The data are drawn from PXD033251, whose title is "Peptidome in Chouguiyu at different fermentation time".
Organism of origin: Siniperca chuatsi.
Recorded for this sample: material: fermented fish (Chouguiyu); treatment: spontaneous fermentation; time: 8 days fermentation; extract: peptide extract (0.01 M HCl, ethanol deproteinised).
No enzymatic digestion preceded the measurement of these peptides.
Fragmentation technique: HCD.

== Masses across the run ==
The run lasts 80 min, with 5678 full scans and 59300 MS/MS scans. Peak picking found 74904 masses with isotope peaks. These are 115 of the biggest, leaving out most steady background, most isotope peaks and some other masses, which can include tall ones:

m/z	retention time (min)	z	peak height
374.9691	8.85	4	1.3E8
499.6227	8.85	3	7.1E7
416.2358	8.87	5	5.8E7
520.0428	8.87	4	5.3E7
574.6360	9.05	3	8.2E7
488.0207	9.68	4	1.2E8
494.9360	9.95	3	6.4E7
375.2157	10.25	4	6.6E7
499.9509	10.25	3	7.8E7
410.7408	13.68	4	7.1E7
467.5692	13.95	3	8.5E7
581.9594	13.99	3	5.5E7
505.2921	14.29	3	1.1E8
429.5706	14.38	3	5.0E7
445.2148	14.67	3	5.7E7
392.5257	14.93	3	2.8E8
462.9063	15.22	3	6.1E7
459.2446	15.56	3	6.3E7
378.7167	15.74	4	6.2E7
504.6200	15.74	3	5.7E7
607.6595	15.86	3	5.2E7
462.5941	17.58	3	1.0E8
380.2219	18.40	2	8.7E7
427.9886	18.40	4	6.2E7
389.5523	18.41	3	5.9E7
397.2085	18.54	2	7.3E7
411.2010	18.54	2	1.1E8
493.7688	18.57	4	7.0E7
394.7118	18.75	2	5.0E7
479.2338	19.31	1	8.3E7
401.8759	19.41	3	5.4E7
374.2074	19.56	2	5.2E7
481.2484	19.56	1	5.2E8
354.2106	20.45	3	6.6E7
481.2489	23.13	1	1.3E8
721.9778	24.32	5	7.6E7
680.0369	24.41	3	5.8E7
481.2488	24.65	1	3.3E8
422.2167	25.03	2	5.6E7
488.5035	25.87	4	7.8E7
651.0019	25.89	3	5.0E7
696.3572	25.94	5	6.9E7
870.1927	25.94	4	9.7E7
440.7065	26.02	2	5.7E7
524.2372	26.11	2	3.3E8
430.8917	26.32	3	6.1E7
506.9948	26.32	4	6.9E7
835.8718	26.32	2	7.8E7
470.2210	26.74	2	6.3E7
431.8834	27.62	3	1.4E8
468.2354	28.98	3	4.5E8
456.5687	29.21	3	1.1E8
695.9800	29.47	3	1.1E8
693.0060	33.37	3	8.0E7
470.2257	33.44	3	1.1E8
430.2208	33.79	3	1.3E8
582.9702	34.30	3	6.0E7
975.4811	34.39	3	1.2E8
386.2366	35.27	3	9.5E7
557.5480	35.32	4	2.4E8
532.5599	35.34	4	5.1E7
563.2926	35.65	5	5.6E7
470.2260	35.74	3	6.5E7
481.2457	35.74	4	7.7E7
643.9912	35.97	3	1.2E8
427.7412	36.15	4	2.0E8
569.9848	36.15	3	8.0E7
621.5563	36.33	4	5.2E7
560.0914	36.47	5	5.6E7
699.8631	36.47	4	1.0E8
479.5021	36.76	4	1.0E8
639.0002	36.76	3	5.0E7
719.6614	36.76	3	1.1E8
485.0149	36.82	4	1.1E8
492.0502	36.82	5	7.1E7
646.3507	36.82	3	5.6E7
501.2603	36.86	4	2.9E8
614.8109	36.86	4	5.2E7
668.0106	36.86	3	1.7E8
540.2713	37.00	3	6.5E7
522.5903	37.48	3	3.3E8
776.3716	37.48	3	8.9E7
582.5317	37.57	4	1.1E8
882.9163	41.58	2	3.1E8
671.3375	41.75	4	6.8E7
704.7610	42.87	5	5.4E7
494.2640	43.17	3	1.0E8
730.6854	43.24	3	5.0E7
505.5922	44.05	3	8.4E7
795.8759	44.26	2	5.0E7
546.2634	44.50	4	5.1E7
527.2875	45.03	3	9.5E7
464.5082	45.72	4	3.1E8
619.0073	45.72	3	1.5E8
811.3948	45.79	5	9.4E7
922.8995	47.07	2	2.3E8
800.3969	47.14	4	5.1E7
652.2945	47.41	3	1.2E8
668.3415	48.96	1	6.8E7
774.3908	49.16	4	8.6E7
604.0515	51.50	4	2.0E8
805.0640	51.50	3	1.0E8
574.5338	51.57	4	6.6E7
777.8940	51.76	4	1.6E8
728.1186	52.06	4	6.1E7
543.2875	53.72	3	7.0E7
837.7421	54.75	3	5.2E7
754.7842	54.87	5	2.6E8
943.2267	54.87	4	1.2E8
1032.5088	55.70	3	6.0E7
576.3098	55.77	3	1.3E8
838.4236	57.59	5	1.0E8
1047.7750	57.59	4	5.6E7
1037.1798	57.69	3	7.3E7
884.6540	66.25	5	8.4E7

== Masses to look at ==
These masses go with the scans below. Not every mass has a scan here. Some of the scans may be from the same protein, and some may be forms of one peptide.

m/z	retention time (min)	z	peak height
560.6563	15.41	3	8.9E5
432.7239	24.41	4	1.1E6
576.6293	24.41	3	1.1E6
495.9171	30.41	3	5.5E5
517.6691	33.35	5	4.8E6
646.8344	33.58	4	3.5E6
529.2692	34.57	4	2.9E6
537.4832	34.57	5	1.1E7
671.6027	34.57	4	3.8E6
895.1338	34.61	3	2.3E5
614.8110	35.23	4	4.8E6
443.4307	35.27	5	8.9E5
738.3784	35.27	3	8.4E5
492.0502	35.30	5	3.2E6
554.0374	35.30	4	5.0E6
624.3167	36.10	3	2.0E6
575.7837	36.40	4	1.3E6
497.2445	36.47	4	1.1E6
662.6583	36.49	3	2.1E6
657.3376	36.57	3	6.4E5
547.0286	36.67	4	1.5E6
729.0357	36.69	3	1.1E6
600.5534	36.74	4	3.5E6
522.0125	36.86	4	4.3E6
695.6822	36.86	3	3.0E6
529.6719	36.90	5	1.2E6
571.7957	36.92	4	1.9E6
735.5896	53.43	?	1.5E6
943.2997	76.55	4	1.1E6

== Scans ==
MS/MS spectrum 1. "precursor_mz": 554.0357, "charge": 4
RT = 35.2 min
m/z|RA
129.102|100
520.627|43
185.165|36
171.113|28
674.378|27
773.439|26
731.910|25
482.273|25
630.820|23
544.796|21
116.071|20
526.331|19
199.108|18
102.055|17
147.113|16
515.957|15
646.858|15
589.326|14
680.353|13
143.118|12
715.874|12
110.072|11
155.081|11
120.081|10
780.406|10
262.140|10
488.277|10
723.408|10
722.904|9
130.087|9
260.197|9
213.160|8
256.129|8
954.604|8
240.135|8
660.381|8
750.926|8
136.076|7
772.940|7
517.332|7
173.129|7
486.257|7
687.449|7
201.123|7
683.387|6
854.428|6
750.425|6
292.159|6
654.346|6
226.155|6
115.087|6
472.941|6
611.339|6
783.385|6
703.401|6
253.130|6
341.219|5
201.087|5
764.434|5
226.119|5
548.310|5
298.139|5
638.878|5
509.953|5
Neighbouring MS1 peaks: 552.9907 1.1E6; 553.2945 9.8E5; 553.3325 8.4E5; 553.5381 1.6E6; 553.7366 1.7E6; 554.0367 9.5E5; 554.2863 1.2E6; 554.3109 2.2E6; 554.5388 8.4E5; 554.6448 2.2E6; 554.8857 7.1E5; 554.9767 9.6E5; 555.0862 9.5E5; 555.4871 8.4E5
Marked peaks:
147.11: y1
262.14: y2
544.80: y8^2
630.82: y10^2
680.35: y11^2
715.87: y12^2
486.26: b4
292.16: b5^2
654.35: b6
783.39: b7
854.43: b8
129.10: y1-H2O
130.09: y1-NH3
102.06: imm E
ID: VKEEPAEAVGDWRKNIEDK, probability 0.99
Protein: Troponin I (B9VJM2, Siniperca chuatsi)

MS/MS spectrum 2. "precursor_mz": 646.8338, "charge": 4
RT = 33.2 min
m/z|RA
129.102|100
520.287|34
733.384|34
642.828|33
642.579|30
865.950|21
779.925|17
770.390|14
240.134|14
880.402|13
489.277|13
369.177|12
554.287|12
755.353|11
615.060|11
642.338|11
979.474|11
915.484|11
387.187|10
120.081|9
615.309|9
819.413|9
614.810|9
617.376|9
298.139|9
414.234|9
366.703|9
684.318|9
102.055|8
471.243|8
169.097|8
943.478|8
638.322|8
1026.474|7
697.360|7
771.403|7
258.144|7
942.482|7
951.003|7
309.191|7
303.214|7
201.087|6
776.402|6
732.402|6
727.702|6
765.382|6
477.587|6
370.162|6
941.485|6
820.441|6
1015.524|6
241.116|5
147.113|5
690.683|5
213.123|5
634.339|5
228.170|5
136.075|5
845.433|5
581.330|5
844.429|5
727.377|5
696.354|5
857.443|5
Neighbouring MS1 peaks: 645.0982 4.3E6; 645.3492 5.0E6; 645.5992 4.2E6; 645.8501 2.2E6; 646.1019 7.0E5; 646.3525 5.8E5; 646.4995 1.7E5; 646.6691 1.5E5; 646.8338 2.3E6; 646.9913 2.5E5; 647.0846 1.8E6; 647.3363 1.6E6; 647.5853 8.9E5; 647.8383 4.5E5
Marked peaks:
147.11: y1
303.21: y2
489.28: y4
617.38: y5
309.19: y5^2
732.40: y6
366.70: y6^2
779.93: y12^2
520.29: y12^3
865.95: y14^2
915.48: y15^2
951.00: y16^2
634.34: y16^3
1015.52: y17^2
733.38: y19^3
776.40: y20^3
819.41: y21^3
614.81: y21^4
258.14: b2
387.19: b3
684.32: b6
755.35: b7
1026.47: b10
129.10: y1-H2O
857.44: y14-NH3^2
942.48: y16-NH3^2
240.13: b2-H2O
241.12: b2-NH3
369.18: b3-H2O
370.16: b3-NH3
642.58: prec-NH3^4
169.10: internal PA
201.09: internal AE
298.14: internal EPA
102.06: imm E
615.06: y21^4 isotope
615.31: y21^4 2nd isotope
642.83: prec-NH3^4 isotope
ID: KEEPAEAVGDWRKNIEDKADRK, probability 0.99
Protein: Troponin I (B9VJM2, Siniperca chuatsi)

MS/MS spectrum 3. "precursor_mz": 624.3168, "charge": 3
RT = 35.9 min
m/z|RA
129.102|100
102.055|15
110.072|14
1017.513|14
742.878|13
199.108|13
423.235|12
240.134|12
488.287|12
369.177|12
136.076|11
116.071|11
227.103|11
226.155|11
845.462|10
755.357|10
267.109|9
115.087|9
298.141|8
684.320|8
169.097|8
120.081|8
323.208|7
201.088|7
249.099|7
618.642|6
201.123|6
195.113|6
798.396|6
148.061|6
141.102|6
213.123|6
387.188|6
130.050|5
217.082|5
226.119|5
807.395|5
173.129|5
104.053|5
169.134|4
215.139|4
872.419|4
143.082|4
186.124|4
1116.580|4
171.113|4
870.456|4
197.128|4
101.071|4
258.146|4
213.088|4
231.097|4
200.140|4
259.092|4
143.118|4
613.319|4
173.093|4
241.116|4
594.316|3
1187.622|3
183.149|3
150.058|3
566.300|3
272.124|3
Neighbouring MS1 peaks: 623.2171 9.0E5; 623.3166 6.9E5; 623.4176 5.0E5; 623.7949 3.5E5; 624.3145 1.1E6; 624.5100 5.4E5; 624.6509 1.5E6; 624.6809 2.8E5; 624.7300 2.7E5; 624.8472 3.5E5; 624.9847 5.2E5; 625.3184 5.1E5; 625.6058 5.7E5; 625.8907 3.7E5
Against scan 2, this peptide measures about 713.38 Da lighter. Shared peaks include scan 2's b2, b3, b6 and b7. Shifted by that mass, divided by the ion's charge: that scan's y12^2 to 423.24 (y6^2 here), y16^2 to 594.32 (y10^2 here).
Marked peaks:
148.06: y1
845.46: y6
423.24: y6^2
1017.51: y8
1116.58: y9
1187.62: y10
594.32: y10^2
742.88: y13^2
807.40: y14^2
258.15: b2
387.19: b3
684.32: b6
755.36: b7
130.05: y1-H2O
798.40: y14-H2O^2
240.13: b2-H2O
241.12: b2-NH3
369.18: b3-H2O
618.64: prec-NH3^3
272.12: internal AEA
298.14: internal EPA
102.06: imm E
ID: KEEPAEAVGDWRKNIE, probability 0.90
Protein: Troponin I (B9VJM2, Siniperca chuatsi)

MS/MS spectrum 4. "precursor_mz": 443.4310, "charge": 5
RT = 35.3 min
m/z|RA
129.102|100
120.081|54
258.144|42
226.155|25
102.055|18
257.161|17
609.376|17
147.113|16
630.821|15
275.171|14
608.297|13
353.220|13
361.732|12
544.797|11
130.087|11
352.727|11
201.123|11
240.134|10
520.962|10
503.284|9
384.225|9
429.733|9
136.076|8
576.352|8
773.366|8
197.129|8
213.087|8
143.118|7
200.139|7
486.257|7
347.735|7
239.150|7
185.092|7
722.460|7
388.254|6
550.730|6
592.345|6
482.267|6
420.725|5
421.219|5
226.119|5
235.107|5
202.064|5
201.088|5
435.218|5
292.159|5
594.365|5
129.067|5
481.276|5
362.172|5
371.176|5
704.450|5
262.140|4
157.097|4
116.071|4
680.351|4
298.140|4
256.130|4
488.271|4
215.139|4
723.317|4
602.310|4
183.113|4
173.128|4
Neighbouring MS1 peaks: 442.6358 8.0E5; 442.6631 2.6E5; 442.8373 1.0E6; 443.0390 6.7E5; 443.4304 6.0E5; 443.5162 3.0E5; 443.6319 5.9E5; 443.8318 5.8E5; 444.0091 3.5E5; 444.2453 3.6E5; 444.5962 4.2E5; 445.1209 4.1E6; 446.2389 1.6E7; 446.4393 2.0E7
The same neutral mass as scan 1, at another charge and at about the same time. Recurring here: scan 1's b4, b5^2, y1, y2, y8^2, y10^2 and y11^2.
Marked peaks:
147.11: y1
262.14: y2
544.80: y8^2
602.31: y9^2
630.82: y10^2
680.35: y11^2
486.26: b4
292.16: b5^2
129.10: y1-H2O
130.09: y1-NH3
102.06: imm E
ID: VKEEPAEAVGDWRKNIEDK, probability 0.90
Protein: Troponin I (B9VJM2, Siniperca chuatsi)

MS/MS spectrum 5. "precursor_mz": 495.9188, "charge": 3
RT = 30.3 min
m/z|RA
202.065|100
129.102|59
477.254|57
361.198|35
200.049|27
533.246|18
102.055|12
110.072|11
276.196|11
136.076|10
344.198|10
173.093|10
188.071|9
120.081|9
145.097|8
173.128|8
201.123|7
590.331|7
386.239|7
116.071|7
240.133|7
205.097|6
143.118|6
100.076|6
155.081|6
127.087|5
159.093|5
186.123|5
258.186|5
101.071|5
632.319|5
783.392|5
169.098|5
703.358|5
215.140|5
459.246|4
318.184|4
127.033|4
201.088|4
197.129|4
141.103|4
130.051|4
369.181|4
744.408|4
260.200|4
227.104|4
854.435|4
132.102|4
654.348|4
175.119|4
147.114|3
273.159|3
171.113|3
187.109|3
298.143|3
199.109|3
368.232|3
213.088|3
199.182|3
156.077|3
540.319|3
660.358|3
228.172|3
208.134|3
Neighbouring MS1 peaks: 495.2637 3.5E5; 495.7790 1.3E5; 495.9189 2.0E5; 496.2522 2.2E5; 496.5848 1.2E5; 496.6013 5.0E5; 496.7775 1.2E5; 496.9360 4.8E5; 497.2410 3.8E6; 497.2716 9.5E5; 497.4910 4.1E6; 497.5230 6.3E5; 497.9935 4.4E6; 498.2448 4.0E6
Compared with scan 1, the neutral mass is about 727.38 Da lighter. Recurring here: scan 1's b6, b7 and b8.
Marked peaks:
175.12: y1
361.20: y2
533.25: y4
632.32: y5
703.36: y6
228.17: b2
654.35: b6
783.39: b7
854.44: b8
477.25: b9^2
298.14: internal EPA
369.18: internal PAEA
102.06: imm E
159.09: imm W
ID: VKEEPAEAVGDWR, probability 0.99
Protein: Troponin I (B9VJM2, Siniperca chuatsi)

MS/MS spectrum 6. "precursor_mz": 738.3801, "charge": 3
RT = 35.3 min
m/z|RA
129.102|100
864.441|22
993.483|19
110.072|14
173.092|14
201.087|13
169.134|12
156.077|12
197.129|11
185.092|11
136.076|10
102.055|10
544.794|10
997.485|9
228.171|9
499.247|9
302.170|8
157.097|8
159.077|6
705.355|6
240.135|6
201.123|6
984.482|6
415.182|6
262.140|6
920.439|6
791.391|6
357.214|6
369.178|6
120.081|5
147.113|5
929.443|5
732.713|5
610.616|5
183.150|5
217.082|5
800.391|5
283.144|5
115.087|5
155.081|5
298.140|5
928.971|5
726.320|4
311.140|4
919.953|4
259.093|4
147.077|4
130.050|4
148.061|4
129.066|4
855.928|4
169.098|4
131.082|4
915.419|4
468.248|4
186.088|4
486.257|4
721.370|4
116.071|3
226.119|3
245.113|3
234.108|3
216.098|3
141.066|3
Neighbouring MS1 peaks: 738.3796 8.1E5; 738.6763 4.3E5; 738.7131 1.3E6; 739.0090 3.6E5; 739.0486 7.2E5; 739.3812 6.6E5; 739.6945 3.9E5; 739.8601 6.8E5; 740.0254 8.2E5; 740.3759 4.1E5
Same neutral mass as scan 4, at another charge and at about the same time. Shared peaks include scan 4's b4, y1, y2 and y8^2.
Marked peaks:
147.11: y1
262.14: y2
544.79: y8^2
864.44: y15^2
993.48: y17^2
705.36: y18^3
228.17: b2
357.21: b3
486.26: b4
129.10: y1-H2O
245.11: y2-NH3
855.93: y15-NH3^2
919.95: y16-H2O^2
984.48: y17-H2O^2
468.25: b4-H2O
298.14: internal EPA
369.18: internal PAEA
102.06: imm E
ID: VKEEPAEAVGDWRKNIEDK, probability 0.90
Protein: Troponin I (B9VJM2, Siniperca chuatsi)

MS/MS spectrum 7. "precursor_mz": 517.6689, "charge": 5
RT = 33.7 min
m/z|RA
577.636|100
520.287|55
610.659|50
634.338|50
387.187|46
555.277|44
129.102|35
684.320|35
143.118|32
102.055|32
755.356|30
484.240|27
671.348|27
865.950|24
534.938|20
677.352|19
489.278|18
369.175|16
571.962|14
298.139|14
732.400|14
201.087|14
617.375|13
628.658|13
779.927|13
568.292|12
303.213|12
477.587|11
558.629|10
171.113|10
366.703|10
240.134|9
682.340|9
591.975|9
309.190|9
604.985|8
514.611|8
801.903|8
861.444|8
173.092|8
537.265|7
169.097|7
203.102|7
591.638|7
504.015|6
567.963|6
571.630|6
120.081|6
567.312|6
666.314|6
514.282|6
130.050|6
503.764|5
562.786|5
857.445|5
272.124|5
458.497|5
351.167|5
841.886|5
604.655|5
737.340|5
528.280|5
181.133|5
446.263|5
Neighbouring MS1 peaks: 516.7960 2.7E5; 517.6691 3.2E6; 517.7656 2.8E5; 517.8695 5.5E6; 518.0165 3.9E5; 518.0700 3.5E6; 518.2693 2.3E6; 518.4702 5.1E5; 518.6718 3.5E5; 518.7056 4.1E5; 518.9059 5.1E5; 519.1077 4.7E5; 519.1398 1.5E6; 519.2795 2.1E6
Same neutral mass as scan 2, in a different charge state and at about the same time. The peaks in common include that scan's y5, y5^2, y6, y6^2, y12^2, y12^3, y14^2 and y16^3.
Marked peaks:
303.21: y2
489.28: y4
617.38: y5
309.19: y5^2
732.40: y6
366.70: y6^2
861.44: y7
779.93: y12^2
520.29: y12^3
558.63: y13^3
865.95: y14^2
577.64: y14^3
610.66: y15^3
634.34: y16^3
677.35: y17^3
387.19: b3
484.24: b4
555.28: b5
684.32: b6
755.36: b7
129.10: y1-H2O
240.13: b2-H2O
369.18: b3-H2O
537.27: b5-H2O
666.31: b6-H2O
737.34: b7-H2O
143.12: internal AV-CO
169.10: internal PA
171.11: internal AV
173.09: internal AE-CO
201.09: internal AE
272.12: internal AEA
298.14: internal EPA
102.06: imm E
ID: KEEPAEAVGDWRKNIEDKADRK, probability 0.99
Protein: Troponin I (B9VJM2, Siniperca chuatsi)

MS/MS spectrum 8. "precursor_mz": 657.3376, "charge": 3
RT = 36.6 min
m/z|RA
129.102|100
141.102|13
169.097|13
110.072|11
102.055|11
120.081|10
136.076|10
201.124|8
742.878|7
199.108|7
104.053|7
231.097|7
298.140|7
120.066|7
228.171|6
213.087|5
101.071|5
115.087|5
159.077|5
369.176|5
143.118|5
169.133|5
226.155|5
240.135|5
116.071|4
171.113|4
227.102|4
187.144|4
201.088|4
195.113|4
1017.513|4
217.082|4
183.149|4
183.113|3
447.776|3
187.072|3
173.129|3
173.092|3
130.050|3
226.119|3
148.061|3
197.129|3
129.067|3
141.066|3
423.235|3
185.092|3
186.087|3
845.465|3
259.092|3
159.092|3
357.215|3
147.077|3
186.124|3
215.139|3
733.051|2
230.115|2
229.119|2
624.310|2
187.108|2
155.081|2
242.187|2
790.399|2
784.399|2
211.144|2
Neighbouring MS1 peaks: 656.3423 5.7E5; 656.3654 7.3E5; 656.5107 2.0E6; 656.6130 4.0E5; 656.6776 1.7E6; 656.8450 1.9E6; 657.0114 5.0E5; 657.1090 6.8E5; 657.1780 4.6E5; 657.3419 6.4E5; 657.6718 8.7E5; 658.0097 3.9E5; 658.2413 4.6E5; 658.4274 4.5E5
Relative to scan 3, the neutral mass is about 99.06 Da heavier. Recurring here: that scan's y1, y6, y6^2, y8 and y13^2. Moved by the same mass: scan 3's b2 to 357.22 (b3 here).
Marked peaks:
148.06: y1
845.47: y6
423.24: y6^2
1017.51: y8
742.88: y13^2
228.17: b2
357.22: b3
130.05: y1-H2O
211.14: b2-NH3
102.06: imm E
159.09: imm W
ID: VKEEPAEAVGDWRKNIE, probability 0.90
Protein: Troponin I (B9VJM2, Siniperca chuatsi)

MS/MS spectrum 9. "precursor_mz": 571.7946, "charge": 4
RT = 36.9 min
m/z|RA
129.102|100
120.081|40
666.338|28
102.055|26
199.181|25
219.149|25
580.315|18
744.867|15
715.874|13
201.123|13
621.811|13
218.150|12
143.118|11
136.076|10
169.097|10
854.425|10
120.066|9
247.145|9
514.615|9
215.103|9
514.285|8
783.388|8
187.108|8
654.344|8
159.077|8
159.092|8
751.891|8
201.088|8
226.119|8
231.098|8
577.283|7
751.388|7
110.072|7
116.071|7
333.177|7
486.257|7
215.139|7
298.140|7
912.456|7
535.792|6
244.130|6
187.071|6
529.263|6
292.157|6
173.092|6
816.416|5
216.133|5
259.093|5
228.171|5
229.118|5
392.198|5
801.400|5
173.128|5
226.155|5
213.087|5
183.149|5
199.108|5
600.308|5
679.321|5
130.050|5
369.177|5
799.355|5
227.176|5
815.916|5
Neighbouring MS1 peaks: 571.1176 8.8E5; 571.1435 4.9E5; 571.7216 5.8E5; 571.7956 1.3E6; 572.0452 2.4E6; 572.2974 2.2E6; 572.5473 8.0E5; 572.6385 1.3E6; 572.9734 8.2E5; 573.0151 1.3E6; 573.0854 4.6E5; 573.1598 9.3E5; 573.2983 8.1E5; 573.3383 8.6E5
Relative to scan 4, the neutral mass is about 71.03 Da heavier. The peaks in common include that scan's b4 and b5^2. Shifted by that mass, divided by the ion's charge: that scan's y1 to 218.15 (y2 here), y2 to 333.18 (y3 here), y8^2 to 580.32 (y9^2 here), y10^2 to 666.34 (y11^2 here), y11^2 to 715.87 (y12^2 here).
Marked peaks:
218.15: y2
333.18: y3
580.32: y9^2
666.34: y11^2
715.87: y12^2
751.39: y13^2
815.92: y14^2
600.31: y16^3
228.17: b2
486.26: b4
292.16: b5^2
654.34: b6
783.39: b7
392.20: b7^2
854.43: b8
201.12: y2-NH3
298.14: internal EPA
369.18: internal PAEA
102.06: imm E
159.09: imm W
751.89: y13^2 isotope
816.42: y14^2 isotope
ID: VKEEPAEAVGDWRKNIEDKA, probability 0.99
Protein: Troponin I (B9VJM2, Siniperca chuatsi)

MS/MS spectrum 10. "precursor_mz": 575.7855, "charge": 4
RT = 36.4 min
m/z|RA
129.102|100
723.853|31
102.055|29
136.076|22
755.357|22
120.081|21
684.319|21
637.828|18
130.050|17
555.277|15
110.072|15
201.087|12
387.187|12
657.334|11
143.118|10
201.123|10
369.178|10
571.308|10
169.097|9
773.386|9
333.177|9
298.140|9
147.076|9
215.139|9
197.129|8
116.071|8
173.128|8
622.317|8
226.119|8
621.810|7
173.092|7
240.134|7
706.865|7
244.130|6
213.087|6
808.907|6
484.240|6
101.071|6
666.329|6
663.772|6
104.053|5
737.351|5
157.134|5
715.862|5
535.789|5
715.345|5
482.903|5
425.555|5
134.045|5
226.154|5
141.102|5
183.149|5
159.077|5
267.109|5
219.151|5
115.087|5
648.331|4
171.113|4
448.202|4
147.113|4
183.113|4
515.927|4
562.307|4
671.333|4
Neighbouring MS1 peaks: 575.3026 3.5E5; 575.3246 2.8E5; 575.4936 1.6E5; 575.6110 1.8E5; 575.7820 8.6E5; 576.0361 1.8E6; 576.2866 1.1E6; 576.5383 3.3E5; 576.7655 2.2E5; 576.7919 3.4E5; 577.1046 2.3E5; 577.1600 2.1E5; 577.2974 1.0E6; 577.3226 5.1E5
Relative to scan 2, the neutral mass is about 284.19 Da lighter. Recurring here: that scan's b3, b6 and b7. Moved by the same mass, divided by the ion's charge: scan 2's y5 to 333.18 (y3 here), y6 to 448.20 (y4 here), y12^2 to 637.83 (y10^2 here), y12^3 to 425.56 (y10^3 here), y14^2 to 723.85 (y12^2 here).
Marked peaks:
134.05: y1
333.18: y3
448.20: y4
637.83: y10^2
425.56: y10^3
723.85: y12^2
482.90: y12^3
773.39: y13^2
515.93: y13^3
808.91: y14^2
387.19: b3
484.24: b4
555.28: b5
684.32: b6
755.36: b7
535.79: y9-H2O^2
715.35: y12-NH3^2
240.13: b2-H2O
369.18: b3-H2O
737.35: b7-H2O
298.14: internal EPA
102.06: imm E
ID: KEEPAEAVGDWRKNIEDKAD, probability 0.99
Protein: Troponin I (B9VJM2, Siniperca chuatsi)

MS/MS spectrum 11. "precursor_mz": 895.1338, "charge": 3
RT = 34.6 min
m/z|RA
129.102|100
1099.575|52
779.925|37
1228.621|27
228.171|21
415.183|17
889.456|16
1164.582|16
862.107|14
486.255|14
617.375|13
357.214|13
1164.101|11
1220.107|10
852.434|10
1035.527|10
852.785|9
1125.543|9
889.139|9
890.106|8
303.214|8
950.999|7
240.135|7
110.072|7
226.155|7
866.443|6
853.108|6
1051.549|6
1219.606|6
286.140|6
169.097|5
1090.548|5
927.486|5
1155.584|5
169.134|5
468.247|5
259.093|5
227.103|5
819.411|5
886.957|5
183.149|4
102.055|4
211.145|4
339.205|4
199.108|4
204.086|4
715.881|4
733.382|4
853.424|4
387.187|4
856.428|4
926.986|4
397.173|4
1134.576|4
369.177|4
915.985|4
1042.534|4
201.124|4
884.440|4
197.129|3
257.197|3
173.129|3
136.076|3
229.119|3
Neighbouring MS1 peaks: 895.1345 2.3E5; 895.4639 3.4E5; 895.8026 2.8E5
Compared with scan 7, this peptide measures about 99.07 Da heavier. Shared peaks include scan 7's y2, y5 and y12^2. Shifted by that mass: that scan's b3 to 486.26 (b4 here).
Marked peaks:
303.21: y2
617.38: y5
779.93: y12^2
951.00: y16^2
1099.58: y19^2
1164.10: y20^2
1228.62: y21^2
819.41: y21^3
862.11: y22^3
228.17: b2
357.21: b3
486.26: b4
1125.54: b11
129.10: y1-H2O
1042.53: y18-NH3^2
1090.55: y19-H2O^2
1155.58: y20-NH3^2
1219.61: y21-H2O^2
1220.11: y21-NH3^2
211.15: b2-NH3
339.21: b3-H2O
468.25: b4-H2O
889.14: prec-H2O^3
889.46: prec-NH3^3
169.10: internal PA
199.11: internal EP-CO
227.10: internal EP
259.09: internal EE
369.18: internal PAEA
387.19: internal KEE
102.06: imm E
ID: VKEEPAEAVGDWRKNIEDKADRK, probability 0.90
Protein: Troponin I (B9VJM2, Siniperca chuatsi)

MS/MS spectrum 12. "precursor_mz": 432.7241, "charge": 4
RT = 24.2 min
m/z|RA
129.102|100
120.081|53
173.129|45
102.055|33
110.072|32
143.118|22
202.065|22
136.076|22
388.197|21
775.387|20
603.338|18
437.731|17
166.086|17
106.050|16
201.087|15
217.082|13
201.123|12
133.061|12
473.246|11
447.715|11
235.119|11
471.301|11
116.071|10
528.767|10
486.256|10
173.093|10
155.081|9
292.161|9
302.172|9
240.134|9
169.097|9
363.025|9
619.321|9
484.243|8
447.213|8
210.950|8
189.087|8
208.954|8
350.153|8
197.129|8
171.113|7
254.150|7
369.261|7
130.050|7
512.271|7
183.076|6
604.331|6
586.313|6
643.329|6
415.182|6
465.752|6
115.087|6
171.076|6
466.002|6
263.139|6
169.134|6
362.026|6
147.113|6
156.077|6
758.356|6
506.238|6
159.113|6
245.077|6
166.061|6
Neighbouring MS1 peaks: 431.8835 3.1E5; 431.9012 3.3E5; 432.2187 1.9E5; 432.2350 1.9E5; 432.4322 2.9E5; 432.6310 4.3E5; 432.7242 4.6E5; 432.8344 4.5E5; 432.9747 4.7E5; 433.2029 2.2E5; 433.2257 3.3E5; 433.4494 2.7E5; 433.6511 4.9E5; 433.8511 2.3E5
Compared with scan 8, this peptide measures about 242.12 Da lighter. Shifted by that mass, divided by the ion's charge: that scan's y6 to 603.34 (y4 here), y6^2 to 302.17 (y4^2 here), y8 to 775.39 (y6 here).
Marked peaks:
133.06: y1
603.34: y4
302.17: y4^2
775.39: y6
388.20: y6^2
437.73: y7^2
473.25: y8^2
486.26: b4
292.16: b5^2
586.31: y4-NH3
758.36: y6-NH3
528.77: y9-H2O^2
235.12: b4-NH3^2
102.06: imm E
ID: VKEEPAEAVGDWRKN, probability 0.99
Protein: Troponin I (B9VJM2, Siniperca chuatsi)

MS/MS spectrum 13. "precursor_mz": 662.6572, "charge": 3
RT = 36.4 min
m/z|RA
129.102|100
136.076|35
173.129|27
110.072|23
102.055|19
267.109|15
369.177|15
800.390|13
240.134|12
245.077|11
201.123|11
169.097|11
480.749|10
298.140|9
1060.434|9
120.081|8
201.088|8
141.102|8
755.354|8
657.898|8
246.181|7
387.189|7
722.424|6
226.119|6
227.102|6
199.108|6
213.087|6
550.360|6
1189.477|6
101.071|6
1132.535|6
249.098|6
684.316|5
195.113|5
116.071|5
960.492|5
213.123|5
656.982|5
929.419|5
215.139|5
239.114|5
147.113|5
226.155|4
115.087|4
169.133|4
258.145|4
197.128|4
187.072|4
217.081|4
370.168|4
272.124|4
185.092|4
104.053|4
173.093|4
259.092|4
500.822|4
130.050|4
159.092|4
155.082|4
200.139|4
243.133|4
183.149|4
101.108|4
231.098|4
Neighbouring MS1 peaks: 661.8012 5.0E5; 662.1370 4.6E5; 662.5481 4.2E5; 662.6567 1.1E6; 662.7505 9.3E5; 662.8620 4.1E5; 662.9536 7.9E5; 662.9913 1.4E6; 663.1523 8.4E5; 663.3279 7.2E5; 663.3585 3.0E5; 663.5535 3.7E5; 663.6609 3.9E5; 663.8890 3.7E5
Compared with scan 3, the neutral mass is about 115.02 Da heavier. Recurring here: that scan's b2, b3, b6 and b7. Shifted by that mass, divided by the ion's charge: scan 3's y6 to 960.49 (y7 here), y6^2 to 480.75 (y7^2 here), y8 to 1132.54 (y9 here), y13^2 to 800.39 (y14^2 here).
Marked peaks:
960.49: y7
480.75: y7^2
1132.54: y9
800.39: y14^2
929.42: y16^2
258.15: b2
387.19: b3
684.32: b6
755.35: b7
245.08: y2-H2O
240.13: b2-H2O
369.18: b3-H2O
370.17: b3-NH3
185.09: b3-H2O^2
101.11: a1
656.98: prec-NH3^3
272.12: internal AEA
298.14: internal EPA
102.06: imm E
159.09: imm W
ID: KEEPAEAVGDWRKNIED, probability 0.90
Protein: Troponin I (B9VJM2, Siniperca chuatsi)

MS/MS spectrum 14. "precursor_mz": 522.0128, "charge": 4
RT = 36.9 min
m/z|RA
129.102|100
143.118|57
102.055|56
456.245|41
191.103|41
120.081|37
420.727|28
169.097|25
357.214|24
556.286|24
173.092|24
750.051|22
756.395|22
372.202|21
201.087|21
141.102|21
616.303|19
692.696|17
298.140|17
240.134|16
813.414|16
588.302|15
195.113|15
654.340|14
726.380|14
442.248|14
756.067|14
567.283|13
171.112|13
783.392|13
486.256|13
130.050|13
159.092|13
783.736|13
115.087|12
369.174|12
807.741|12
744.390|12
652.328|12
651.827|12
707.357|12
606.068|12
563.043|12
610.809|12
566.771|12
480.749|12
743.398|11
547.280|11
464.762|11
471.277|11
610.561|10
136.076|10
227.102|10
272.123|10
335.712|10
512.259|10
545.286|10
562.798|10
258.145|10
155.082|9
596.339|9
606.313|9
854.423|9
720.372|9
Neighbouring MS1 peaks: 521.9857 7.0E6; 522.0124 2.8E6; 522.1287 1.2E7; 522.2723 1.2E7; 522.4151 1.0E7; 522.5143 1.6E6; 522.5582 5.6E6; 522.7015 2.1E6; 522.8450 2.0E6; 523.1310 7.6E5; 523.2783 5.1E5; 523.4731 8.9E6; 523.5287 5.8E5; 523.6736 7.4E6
Compared with scan 13, this peptide measures about 99.07 Da heavier. The peaks in common include scan 13's y7^2. Shifted by that mass: that scan's b2 to 357.21 (b3 here), b3 to 486.26 (b4 here), b6 to 783.39 (b7 here), b7 to 854.42 (b8 here).
Marked peaks:
480.75: y7^2
566.77: y9^2
616.30: y10^2
651.83: y11^2
357.21: b3
486.26: b4
654.34: b6
783.39: b7
854.42: b8
756.40: y6-H2O
102.06: imm E
159.09: imm W
652.33: y11^2 isotope
ID: VKEEPAEAVGDWRKNIED, probability 0.90
Protein: Troponin I (B9VJM2, Siniperca chuatsi)

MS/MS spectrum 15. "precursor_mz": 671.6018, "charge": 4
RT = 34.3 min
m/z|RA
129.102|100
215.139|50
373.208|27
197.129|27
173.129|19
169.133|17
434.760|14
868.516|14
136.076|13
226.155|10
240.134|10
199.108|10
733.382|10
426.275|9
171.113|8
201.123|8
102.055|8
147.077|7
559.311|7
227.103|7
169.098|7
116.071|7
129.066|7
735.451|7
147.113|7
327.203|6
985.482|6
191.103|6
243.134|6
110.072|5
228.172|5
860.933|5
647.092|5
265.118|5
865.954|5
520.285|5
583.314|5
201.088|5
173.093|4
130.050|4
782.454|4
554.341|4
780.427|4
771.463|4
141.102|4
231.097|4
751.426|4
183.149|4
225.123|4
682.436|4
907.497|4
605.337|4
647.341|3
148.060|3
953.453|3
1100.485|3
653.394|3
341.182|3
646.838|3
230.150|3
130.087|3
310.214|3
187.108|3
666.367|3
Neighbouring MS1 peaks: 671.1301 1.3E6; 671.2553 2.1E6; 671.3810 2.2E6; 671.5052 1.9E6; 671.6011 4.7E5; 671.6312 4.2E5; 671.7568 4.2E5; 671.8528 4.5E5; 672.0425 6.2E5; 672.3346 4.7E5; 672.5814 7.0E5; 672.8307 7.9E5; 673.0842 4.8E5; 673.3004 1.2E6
Relative to scan 7, this peptide measures about 99.07 Da heavier. Shared peaks include that scan's y12^3 and y14^2. Moved by the same mass: that scan's b4 to 583.31 (b5 here).
Marked peaks:
147.11: y1
520.29: y12^3
865.95: y14^2
733.38: y19^3
646.84: y22^4
228.17: b2
583.31: b5
129.10: y1-H2O
130.09: y1-NH3
102.06: imm E
647.09: y22^4 isotope
647.34: y22^4 2nd isotope
ID: VKEEPAEAVGDWRKNIEDKADRK, probability 0.90
Protein: Troponin I (B9VJM2, Siniperca chuatsi)

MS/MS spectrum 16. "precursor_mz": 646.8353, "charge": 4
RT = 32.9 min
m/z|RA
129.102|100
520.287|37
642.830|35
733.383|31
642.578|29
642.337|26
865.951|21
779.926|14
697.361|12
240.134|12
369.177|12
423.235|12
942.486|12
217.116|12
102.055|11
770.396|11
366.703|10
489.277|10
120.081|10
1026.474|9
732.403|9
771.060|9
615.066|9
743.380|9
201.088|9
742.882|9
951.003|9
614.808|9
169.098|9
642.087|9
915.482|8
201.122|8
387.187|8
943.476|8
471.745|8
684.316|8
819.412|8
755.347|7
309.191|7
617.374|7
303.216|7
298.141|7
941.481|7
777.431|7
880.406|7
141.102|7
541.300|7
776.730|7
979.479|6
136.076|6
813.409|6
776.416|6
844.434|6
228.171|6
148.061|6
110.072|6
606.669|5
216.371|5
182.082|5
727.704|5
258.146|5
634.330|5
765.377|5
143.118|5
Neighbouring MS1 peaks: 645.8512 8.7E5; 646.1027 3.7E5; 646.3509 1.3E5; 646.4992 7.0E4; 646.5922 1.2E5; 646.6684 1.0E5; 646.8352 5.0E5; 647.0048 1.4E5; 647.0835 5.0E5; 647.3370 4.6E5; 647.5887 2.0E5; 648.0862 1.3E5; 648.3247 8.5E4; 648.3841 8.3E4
Same neutral mass as scan 7, at another charge. The peaks in common include scan 7's y5, y5^2, y6, y6^2, y12^2, y12^3, y14^2 and y16^3.
Marked peaks:
303.22: y2
489.28: y4
617.37: y5
309.19: y5^2
732.40: y6
366.70: y6^2
779.93: y12^2
520.29: y12^3
865.95: y14^2
915.48: y15^2
951.00: y16^2
634.33: y16^3
733.38: y19^3
819.41: y21^3
614.81: y21^4
258.15: b2
387.19: b3
684.32: b6
755.35: b7
1026.47: b10
813.41: b21^3
129.10: y1-H2O
942.49: y16-NH3^2
240.13: b2-H2O
369.18: b3-H2O
642.34: prec-H2O^4
642.58: prec-NH3^4
141.10: internal PA-CO
169.10: internal PA
201.09: internal AE
298.14: internal EPA
102.06: imm E
642.83: prec-NH3^4 isotope
ID: KEEPAEAVGDWRKNIEDKADRK, probability 0.99
Protein: Troponin I (B9VJM2, Siniperca chuatsi)

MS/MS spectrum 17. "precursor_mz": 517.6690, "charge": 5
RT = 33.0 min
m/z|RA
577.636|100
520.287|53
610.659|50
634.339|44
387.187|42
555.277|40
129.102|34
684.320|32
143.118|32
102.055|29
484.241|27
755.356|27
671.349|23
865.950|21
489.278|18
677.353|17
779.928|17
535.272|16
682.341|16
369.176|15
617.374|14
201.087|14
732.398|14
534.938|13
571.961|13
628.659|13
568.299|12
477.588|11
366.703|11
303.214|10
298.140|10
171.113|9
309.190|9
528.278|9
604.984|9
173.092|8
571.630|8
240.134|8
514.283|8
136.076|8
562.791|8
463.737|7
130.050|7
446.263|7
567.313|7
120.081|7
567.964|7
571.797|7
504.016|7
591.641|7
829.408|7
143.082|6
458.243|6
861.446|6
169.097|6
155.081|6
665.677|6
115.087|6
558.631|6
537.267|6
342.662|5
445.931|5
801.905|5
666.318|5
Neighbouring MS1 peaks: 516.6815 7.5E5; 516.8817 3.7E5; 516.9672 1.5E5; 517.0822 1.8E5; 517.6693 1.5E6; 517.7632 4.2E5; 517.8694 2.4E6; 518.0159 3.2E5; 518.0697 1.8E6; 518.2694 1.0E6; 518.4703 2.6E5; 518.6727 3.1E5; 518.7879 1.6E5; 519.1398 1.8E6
Same precursor as scan 7. The peaks in common include that scan's y12^2, y12^3, y13^3, y14^2, y14^3, y15^3, y16^3 and y17^3.
Marked peaks:
303.21: y2
489.28: y4
617.37: y5
309.19: y5^2
732.40: y6
366.70: y6^2
861.45: y7
779.93: y12^2
520.29: y12^3
558.63: y13^3
865.95: y14^2
577.64: y14^3
610.66: y15^3
634.34: y16^3
677.35: y17^3
387.19: b3
484.24: b4
555.28: b5
684.32: b6
342.66: b6^2
755.36: b7
129.10: y1-H2O
240.13: b2-H2O
369.18: b3-H2O
537.27: b5-H2O
143.12: internal AV-CO
169.10: internal PA
171.11: internal AV
173.09: internal AE-CO
201.09: internal AE
298.14: internal EPA
102.06: imm E
ID: KEEPAEAVGDWRKNIEDKADRK, probability 0.99
Protein: Troponin I (B9VJM2, Siniperca chuatsi)

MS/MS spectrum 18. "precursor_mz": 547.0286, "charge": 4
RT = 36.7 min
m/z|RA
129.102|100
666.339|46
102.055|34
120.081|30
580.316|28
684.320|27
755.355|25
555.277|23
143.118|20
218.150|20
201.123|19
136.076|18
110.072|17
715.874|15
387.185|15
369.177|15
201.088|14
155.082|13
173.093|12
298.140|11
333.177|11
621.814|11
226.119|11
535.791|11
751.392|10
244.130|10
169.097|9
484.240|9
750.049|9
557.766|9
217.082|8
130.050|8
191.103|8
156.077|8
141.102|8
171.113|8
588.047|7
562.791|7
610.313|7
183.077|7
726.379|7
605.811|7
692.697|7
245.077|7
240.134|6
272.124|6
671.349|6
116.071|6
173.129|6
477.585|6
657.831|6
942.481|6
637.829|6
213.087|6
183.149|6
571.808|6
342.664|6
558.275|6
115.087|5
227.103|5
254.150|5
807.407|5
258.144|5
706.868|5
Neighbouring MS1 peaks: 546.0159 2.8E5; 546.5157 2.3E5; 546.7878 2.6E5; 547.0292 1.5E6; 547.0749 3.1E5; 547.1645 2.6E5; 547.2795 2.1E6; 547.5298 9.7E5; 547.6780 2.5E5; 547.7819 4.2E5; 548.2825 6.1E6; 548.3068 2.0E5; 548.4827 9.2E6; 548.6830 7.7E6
Against scan 9, the neutral mass is about 99.06 Da lighter. Shared peaks include scan 9's y2, y3, y9^2, y11^2, y12^2 and y13^2. Moved by the same mass, divided by the ion's charge: scan 9's b4 to 387.19 (b3 here), b6 to 555.28 (b5 here), b7 to 684.32 (b6 here), b7^2 to 342.66 (b6^2 here), b8 to 755.36 (b7 here).
Marked peaks:
218.15: y2
333.18: y3
580.32: y9^2
637.83: y10^2
666.34: y11^2
715.87: y12^2
477.59: y12^3
751.39: y13^2
258.14: b2
387.19: b3
484.24: b4
555.28: b5
684.32: b6
342.66: b6^2
755.36: b7
201.12: y2-NH3
558.28: y5-NH3
657.83: y11-NH3^2
706.87: y12-H2O^2
807.41: y14-NH3^2
240.13: b2-H2O
369.18: b3-H2O
272.12: internal AEA
298.14: internal EPA
102.06: imm E
ID: KEEPAEAVGDWRKNIEDKA, probability 0.99
Protein: Troponin I (B9VJM2, Siniperca chuatsi)

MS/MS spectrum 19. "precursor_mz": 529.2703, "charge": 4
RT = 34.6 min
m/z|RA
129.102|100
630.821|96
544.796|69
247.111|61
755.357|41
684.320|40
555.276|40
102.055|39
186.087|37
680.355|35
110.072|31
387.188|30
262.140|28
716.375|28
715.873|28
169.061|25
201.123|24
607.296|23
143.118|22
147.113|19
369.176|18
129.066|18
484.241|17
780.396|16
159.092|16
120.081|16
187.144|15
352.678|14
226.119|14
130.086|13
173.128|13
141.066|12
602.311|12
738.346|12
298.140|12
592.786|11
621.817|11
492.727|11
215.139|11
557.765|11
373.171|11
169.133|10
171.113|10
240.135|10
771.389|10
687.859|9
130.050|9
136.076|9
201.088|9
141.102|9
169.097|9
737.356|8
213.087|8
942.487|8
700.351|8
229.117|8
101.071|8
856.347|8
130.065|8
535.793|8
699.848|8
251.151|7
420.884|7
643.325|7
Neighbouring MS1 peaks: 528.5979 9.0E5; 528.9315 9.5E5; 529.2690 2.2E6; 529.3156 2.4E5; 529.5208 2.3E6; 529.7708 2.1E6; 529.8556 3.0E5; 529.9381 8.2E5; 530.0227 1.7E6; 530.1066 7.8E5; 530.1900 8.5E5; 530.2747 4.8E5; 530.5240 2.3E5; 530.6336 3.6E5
Against scan 18, this peptide measures about 71.03 Da lighter. Shared peaks include scan 18's b3, b4, b5, b6 and b7. Moved by the same mass, divided by the ion's charge: that scan's y2 to 147.11 (y1 here), y3 to 262.14 (y2 here), y9^2 to 544.80 (y8^2 here), y10^2 to 602.31 (y9^2 here), y11^2 to 630.82 (y10^2 here).
Marked peaks:
147.11: y1
262.14: y2
544.80: y8^2
602.31: y9^2
630.82: y10^2
420.88: y10^3
680.36: y11^2
715.87: y12^2
780.40: y13^2
387.19: b3
484.24: b4
555.28: b5
684.32: b6
755.36: b7
129.10: y1-H2O
130.09: y1-NH3
373.17: y3-H2O
535.79: y8-H2O^2
621.82: y10-H2O^2
771.39: y13-H2O^2
240.14: b2-H2O
369.18: b3-H2O
141.10: internal PA-CO
143.12: internal AV-CO
169.10: internal PA
171.11: internal AV
201.09: internal AE
298.14: internal EPA
102.06: imm E
159.09: imm W
716.38: y12^2 isotope
ID: KEEPAEAVGDWRKNIEDK, probability 0.99
Protein: Troponin I (B9VJM2, Siniperca chuatsi)

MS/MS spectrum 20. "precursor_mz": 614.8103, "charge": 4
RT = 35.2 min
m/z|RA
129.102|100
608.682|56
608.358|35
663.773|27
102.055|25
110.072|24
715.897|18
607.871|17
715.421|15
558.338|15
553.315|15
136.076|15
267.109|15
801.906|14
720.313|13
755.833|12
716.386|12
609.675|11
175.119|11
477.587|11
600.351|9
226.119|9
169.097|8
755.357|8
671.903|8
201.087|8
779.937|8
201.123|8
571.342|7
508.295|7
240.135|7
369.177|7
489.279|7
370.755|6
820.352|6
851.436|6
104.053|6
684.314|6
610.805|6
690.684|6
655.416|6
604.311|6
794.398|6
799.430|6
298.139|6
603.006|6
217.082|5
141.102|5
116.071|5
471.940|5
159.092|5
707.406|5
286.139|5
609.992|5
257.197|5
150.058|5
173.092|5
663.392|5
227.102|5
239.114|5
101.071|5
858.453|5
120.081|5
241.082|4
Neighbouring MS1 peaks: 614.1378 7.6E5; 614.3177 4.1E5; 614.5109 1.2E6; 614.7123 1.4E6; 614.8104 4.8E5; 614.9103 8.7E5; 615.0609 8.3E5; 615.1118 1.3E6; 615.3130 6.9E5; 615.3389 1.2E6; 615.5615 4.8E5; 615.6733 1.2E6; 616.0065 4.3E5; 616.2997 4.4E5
Against scan 2, this peptide measures about 128.09 Da lighter. Shared peaks include that scan's b6 and b7. Moved by the same mass, divided by the ion's charge: that scan's y2 to 175.12 (y1 here), y5 to 489.28 (y4 here), y6 to 604.31 (y5 here), y12^3 to 477.59 (y11^3 here), y14^2 to 801.91 (y13^2 here).
Marked peaks:
175.12: y1
489.28: y4
604.31: y5
477.59: y11^3
801.91: y13^2
851.44: y14^2
690.68: y18^3
684.31: b6
755.36: b7
240.14: b2-H2O
369.18: b3-H2O
102.06: imm E
159.09: imm W
ID: KEEPAEAVGDWRKNIEDKADR, probability 0.90
Protein: Troponin I (B9VJM2, Siniperca chuatsi)

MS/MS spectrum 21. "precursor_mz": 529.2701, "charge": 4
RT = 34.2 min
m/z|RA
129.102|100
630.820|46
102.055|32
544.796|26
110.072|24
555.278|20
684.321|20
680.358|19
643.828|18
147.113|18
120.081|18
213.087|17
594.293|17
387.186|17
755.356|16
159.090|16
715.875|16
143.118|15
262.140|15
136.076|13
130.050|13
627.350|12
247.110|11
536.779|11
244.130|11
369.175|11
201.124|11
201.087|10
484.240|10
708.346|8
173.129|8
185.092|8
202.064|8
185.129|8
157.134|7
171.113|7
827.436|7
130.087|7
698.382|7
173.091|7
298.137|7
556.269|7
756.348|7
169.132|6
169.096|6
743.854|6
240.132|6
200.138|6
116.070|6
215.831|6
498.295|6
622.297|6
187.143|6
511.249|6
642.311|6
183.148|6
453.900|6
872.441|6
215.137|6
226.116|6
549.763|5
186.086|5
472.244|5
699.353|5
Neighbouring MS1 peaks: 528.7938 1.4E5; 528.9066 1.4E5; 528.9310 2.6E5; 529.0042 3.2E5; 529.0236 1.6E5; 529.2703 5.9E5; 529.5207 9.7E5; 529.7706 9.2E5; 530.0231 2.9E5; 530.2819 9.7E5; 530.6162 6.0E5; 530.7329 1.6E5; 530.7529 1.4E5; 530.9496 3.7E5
Same precursor as scan 19 and at about the same time. The peaks in common include scan 19's b6, b7, y1, y2, y8^2, y10^2, y11^2 and y12^2.
Marked peaks:
147.11: y1
262.14: y2
544.80: y8^2
630.82: y10^2
680.36: y11^2
715.88: y12^2
387.19: b3
484.24: b4
555.28: b5
684.32: b6
755.36: b7
129.10: y1-H2O
130.09: y1-NH3
244.13: y2-H2O
240.13: b2-H2O
369.18: b3-H2O
185.09: b3-H2O^2
298.14: internal EPA
102.06: imm E
159.09: imm W
ID: KEEPAEAVGDWRKNIEDK, probability 0.99
Protein: Troponin I (B9VJM2, Siniperca chuatsi)

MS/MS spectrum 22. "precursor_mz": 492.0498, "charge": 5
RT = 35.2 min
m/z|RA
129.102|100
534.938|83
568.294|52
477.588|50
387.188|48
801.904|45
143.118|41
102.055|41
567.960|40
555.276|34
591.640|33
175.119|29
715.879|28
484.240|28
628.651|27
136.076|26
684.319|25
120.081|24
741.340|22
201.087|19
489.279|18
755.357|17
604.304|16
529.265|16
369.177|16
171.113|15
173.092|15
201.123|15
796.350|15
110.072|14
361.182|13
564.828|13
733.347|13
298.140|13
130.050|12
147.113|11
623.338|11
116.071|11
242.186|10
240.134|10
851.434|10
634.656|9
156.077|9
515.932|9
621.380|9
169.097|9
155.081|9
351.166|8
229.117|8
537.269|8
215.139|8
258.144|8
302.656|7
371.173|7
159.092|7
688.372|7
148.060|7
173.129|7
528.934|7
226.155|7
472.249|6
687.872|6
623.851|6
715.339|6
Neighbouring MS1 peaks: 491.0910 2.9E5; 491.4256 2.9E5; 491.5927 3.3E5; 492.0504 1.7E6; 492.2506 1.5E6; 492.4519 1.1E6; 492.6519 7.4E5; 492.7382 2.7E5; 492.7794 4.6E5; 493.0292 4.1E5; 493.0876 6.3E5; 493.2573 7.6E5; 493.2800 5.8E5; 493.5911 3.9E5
Same neutral mass as scan 20, at another charge and at about the same time. Shared peaks include scan 20's b6, b7, y1, y4, y5, y11^3, y13^2 and y14^2.
Marked peaks:
175.12: y1
361.18: y3
489.28: y4
604.30: y5
302.66: y5^2
733.35: y6
715.88: y11^2
477.59: y11^3
515.93: y12^3
801.90: y13^2
534.94: y13^3
851.43: y14^2
567.96: y14^3
591.64: y15^3
634.66: y16^3
258.14: b2
387.19: b3
484.24: b4
555.28: b5
684.32: b6
755.36: b7
472.25: y4-NH3
715.34: y6-H2O
240.13: b2-H2O
369.18: b3-H2O
537.27: b5-H2O
143.12: internal AV-CO
169.10: internal PA
171.11: internal AV
173.09: internal AE-CO
201.09: internal AE
298.14: internal EPA
102.06: imm E
159.09: imm W
568.29: y14^3 isotope
ID: KEEPAEAVGDWRKNIEDKADR, probability 0.99
Protein: Troponin I (B9VJM2, Siniperca chuatsi)

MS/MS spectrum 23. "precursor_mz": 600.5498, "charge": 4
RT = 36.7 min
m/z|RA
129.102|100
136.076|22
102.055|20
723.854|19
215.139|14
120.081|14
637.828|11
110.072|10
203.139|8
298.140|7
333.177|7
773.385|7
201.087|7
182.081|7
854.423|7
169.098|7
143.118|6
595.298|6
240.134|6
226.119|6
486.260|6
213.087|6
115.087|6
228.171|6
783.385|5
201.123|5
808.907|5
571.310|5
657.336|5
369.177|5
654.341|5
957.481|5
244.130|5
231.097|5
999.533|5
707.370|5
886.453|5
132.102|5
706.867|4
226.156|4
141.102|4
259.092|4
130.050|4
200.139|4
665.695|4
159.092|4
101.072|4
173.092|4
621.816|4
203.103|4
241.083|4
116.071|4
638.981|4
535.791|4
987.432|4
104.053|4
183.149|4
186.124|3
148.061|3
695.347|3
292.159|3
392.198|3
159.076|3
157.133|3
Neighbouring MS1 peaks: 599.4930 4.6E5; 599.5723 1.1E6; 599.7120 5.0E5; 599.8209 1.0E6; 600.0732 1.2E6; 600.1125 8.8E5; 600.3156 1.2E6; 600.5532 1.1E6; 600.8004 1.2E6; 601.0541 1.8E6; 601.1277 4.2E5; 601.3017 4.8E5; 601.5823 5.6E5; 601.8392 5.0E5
Compared with scan 10, this peptide measures about 99.06 Da heavier. Recurring here: that scan's y3, y10^2, y12^2, y13^2 and y14^2. Shifted by that mass: that scan's b5 to 654.34 (b6 here), b6 to 783.39 (b7 here), b7 to 854.42 (b8 here).
Marked peaks:
333.18: y3
637.83: y10^2
695.35: y11^2
723.85: y12^2
773.39: y13^2
808.91: y14^2
957.48: y17^2
228.17: b2
486.26: b4
292.16: b5^2
654.34: b6
783.39: b7
392.20: b7^2
854.42: b8
535.79: y9-H2O^2
298.14: internal EPA
369.18: internal PAEA
102.06: imm E
159.09: imm W
ID: VKEEPAEAVGDWRKNIEDKAD, probability 0.90
Protein: Troponin I (B9VJM2, Siniperca chuatsi)

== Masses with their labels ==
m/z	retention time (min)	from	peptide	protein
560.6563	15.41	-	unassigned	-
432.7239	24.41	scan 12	VKEEPAEAVGDWRKN	Troponin I (B9VJM2)
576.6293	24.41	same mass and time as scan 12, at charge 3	VKEEPAEAVGDWRKN	Troponin I (B9VJM2)
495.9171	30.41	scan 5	VKEEPAEAVGDWR	Troponin I (B9VJM2)
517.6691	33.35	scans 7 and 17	KEEPAEAVGDWRKNIEDKADRK	Troponin I (B9VJM2)
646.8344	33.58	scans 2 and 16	KEEPAEAVGDWRKNIEDKADRK	Troponin I (B9VJM2)
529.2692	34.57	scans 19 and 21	KEEPAEAVGDWRKNIEDK	Troponin I (B9VJM2)
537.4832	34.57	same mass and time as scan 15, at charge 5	VKEEPAEAVGDWRKNIEDKADRK	Troponin I (B9VJM2)
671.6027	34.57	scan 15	VKEEPAEAVGDWRKNIEDKADRK	Troponin I (B9VJM2)
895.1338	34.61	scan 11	VKEEPAEAVGDWRKNIEDKADRK	Troponin I (B9VJM2)
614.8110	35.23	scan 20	KEEPAEAVGDWRKNIEDKADR	Troponin I (B9VJM2)
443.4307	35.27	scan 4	VKEEPAEAVGDWRKNIEDK	Troponin I (B9VJM2)
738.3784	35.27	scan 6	VKEEPAEAVGDWRKNIEDK	Troponin I (B9VJM2)
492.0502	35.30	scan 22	KEEPAEAVGDWRKNIEDKADR	Troponin I (B9VJM2)
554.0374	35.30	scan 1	VKEEPAEAVGDWRKNIEDK	Troponin I (B9VJM2)
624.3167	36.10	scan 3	KEEPAEAVGDWRKNIE	Troponin I (B9VJM2)
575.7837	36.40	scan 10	KEEPAEAVGDWRKNIEDKAD	Troponin I (B9VJM2)
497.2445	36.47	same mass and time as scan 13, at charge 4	KEEPAEAVGDWRKNIED	Troponin I (B9VJM2)
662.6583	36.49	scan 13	KEEPAEAVGDWRKNIED	Troponin I (B9VJM2)
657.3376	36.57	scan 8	VKEEPAEAVGDWRKNIE	Troponin I (B9VJM2)
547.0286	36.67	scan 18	KEEPAEAVGDWRKNIEDKA	Troponin I (B9VJM2)
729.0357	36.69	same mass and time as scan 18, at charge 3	KEEPAEAVGDWRKNIEDKA	Troponin I (B9VJM2)
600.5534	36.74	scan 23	VKEEPAEAVGDWRKNIEDKAD	Troponin I (B9VJM2)
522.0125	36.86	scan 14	VKEEPAEAVGDWRKNIED	Troponin I (B9VJM2)
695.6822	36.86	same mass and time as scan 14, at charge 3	VKEEPAEAVGDWRKNIED	Troponin I (B9VJM2)
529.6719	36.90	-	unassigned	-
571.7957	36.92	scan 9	VKEEPAEAVGDWRKNIEDKA	Troponin I (B9VJM2)
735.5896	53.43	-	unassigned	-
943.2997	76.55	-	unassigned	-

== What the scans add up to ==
- Scans 1, 2, 3, 4, 5, 6, 7, 8, 9, 10, 11, 12, 13, 14, 15, 16, 17, 18, 19, 20, 21, 22 and 23: 15 peptides of Troponin I (B9VJM2, Siniperca chuatsi). These scans cover residues 143-165 of its 171 residues.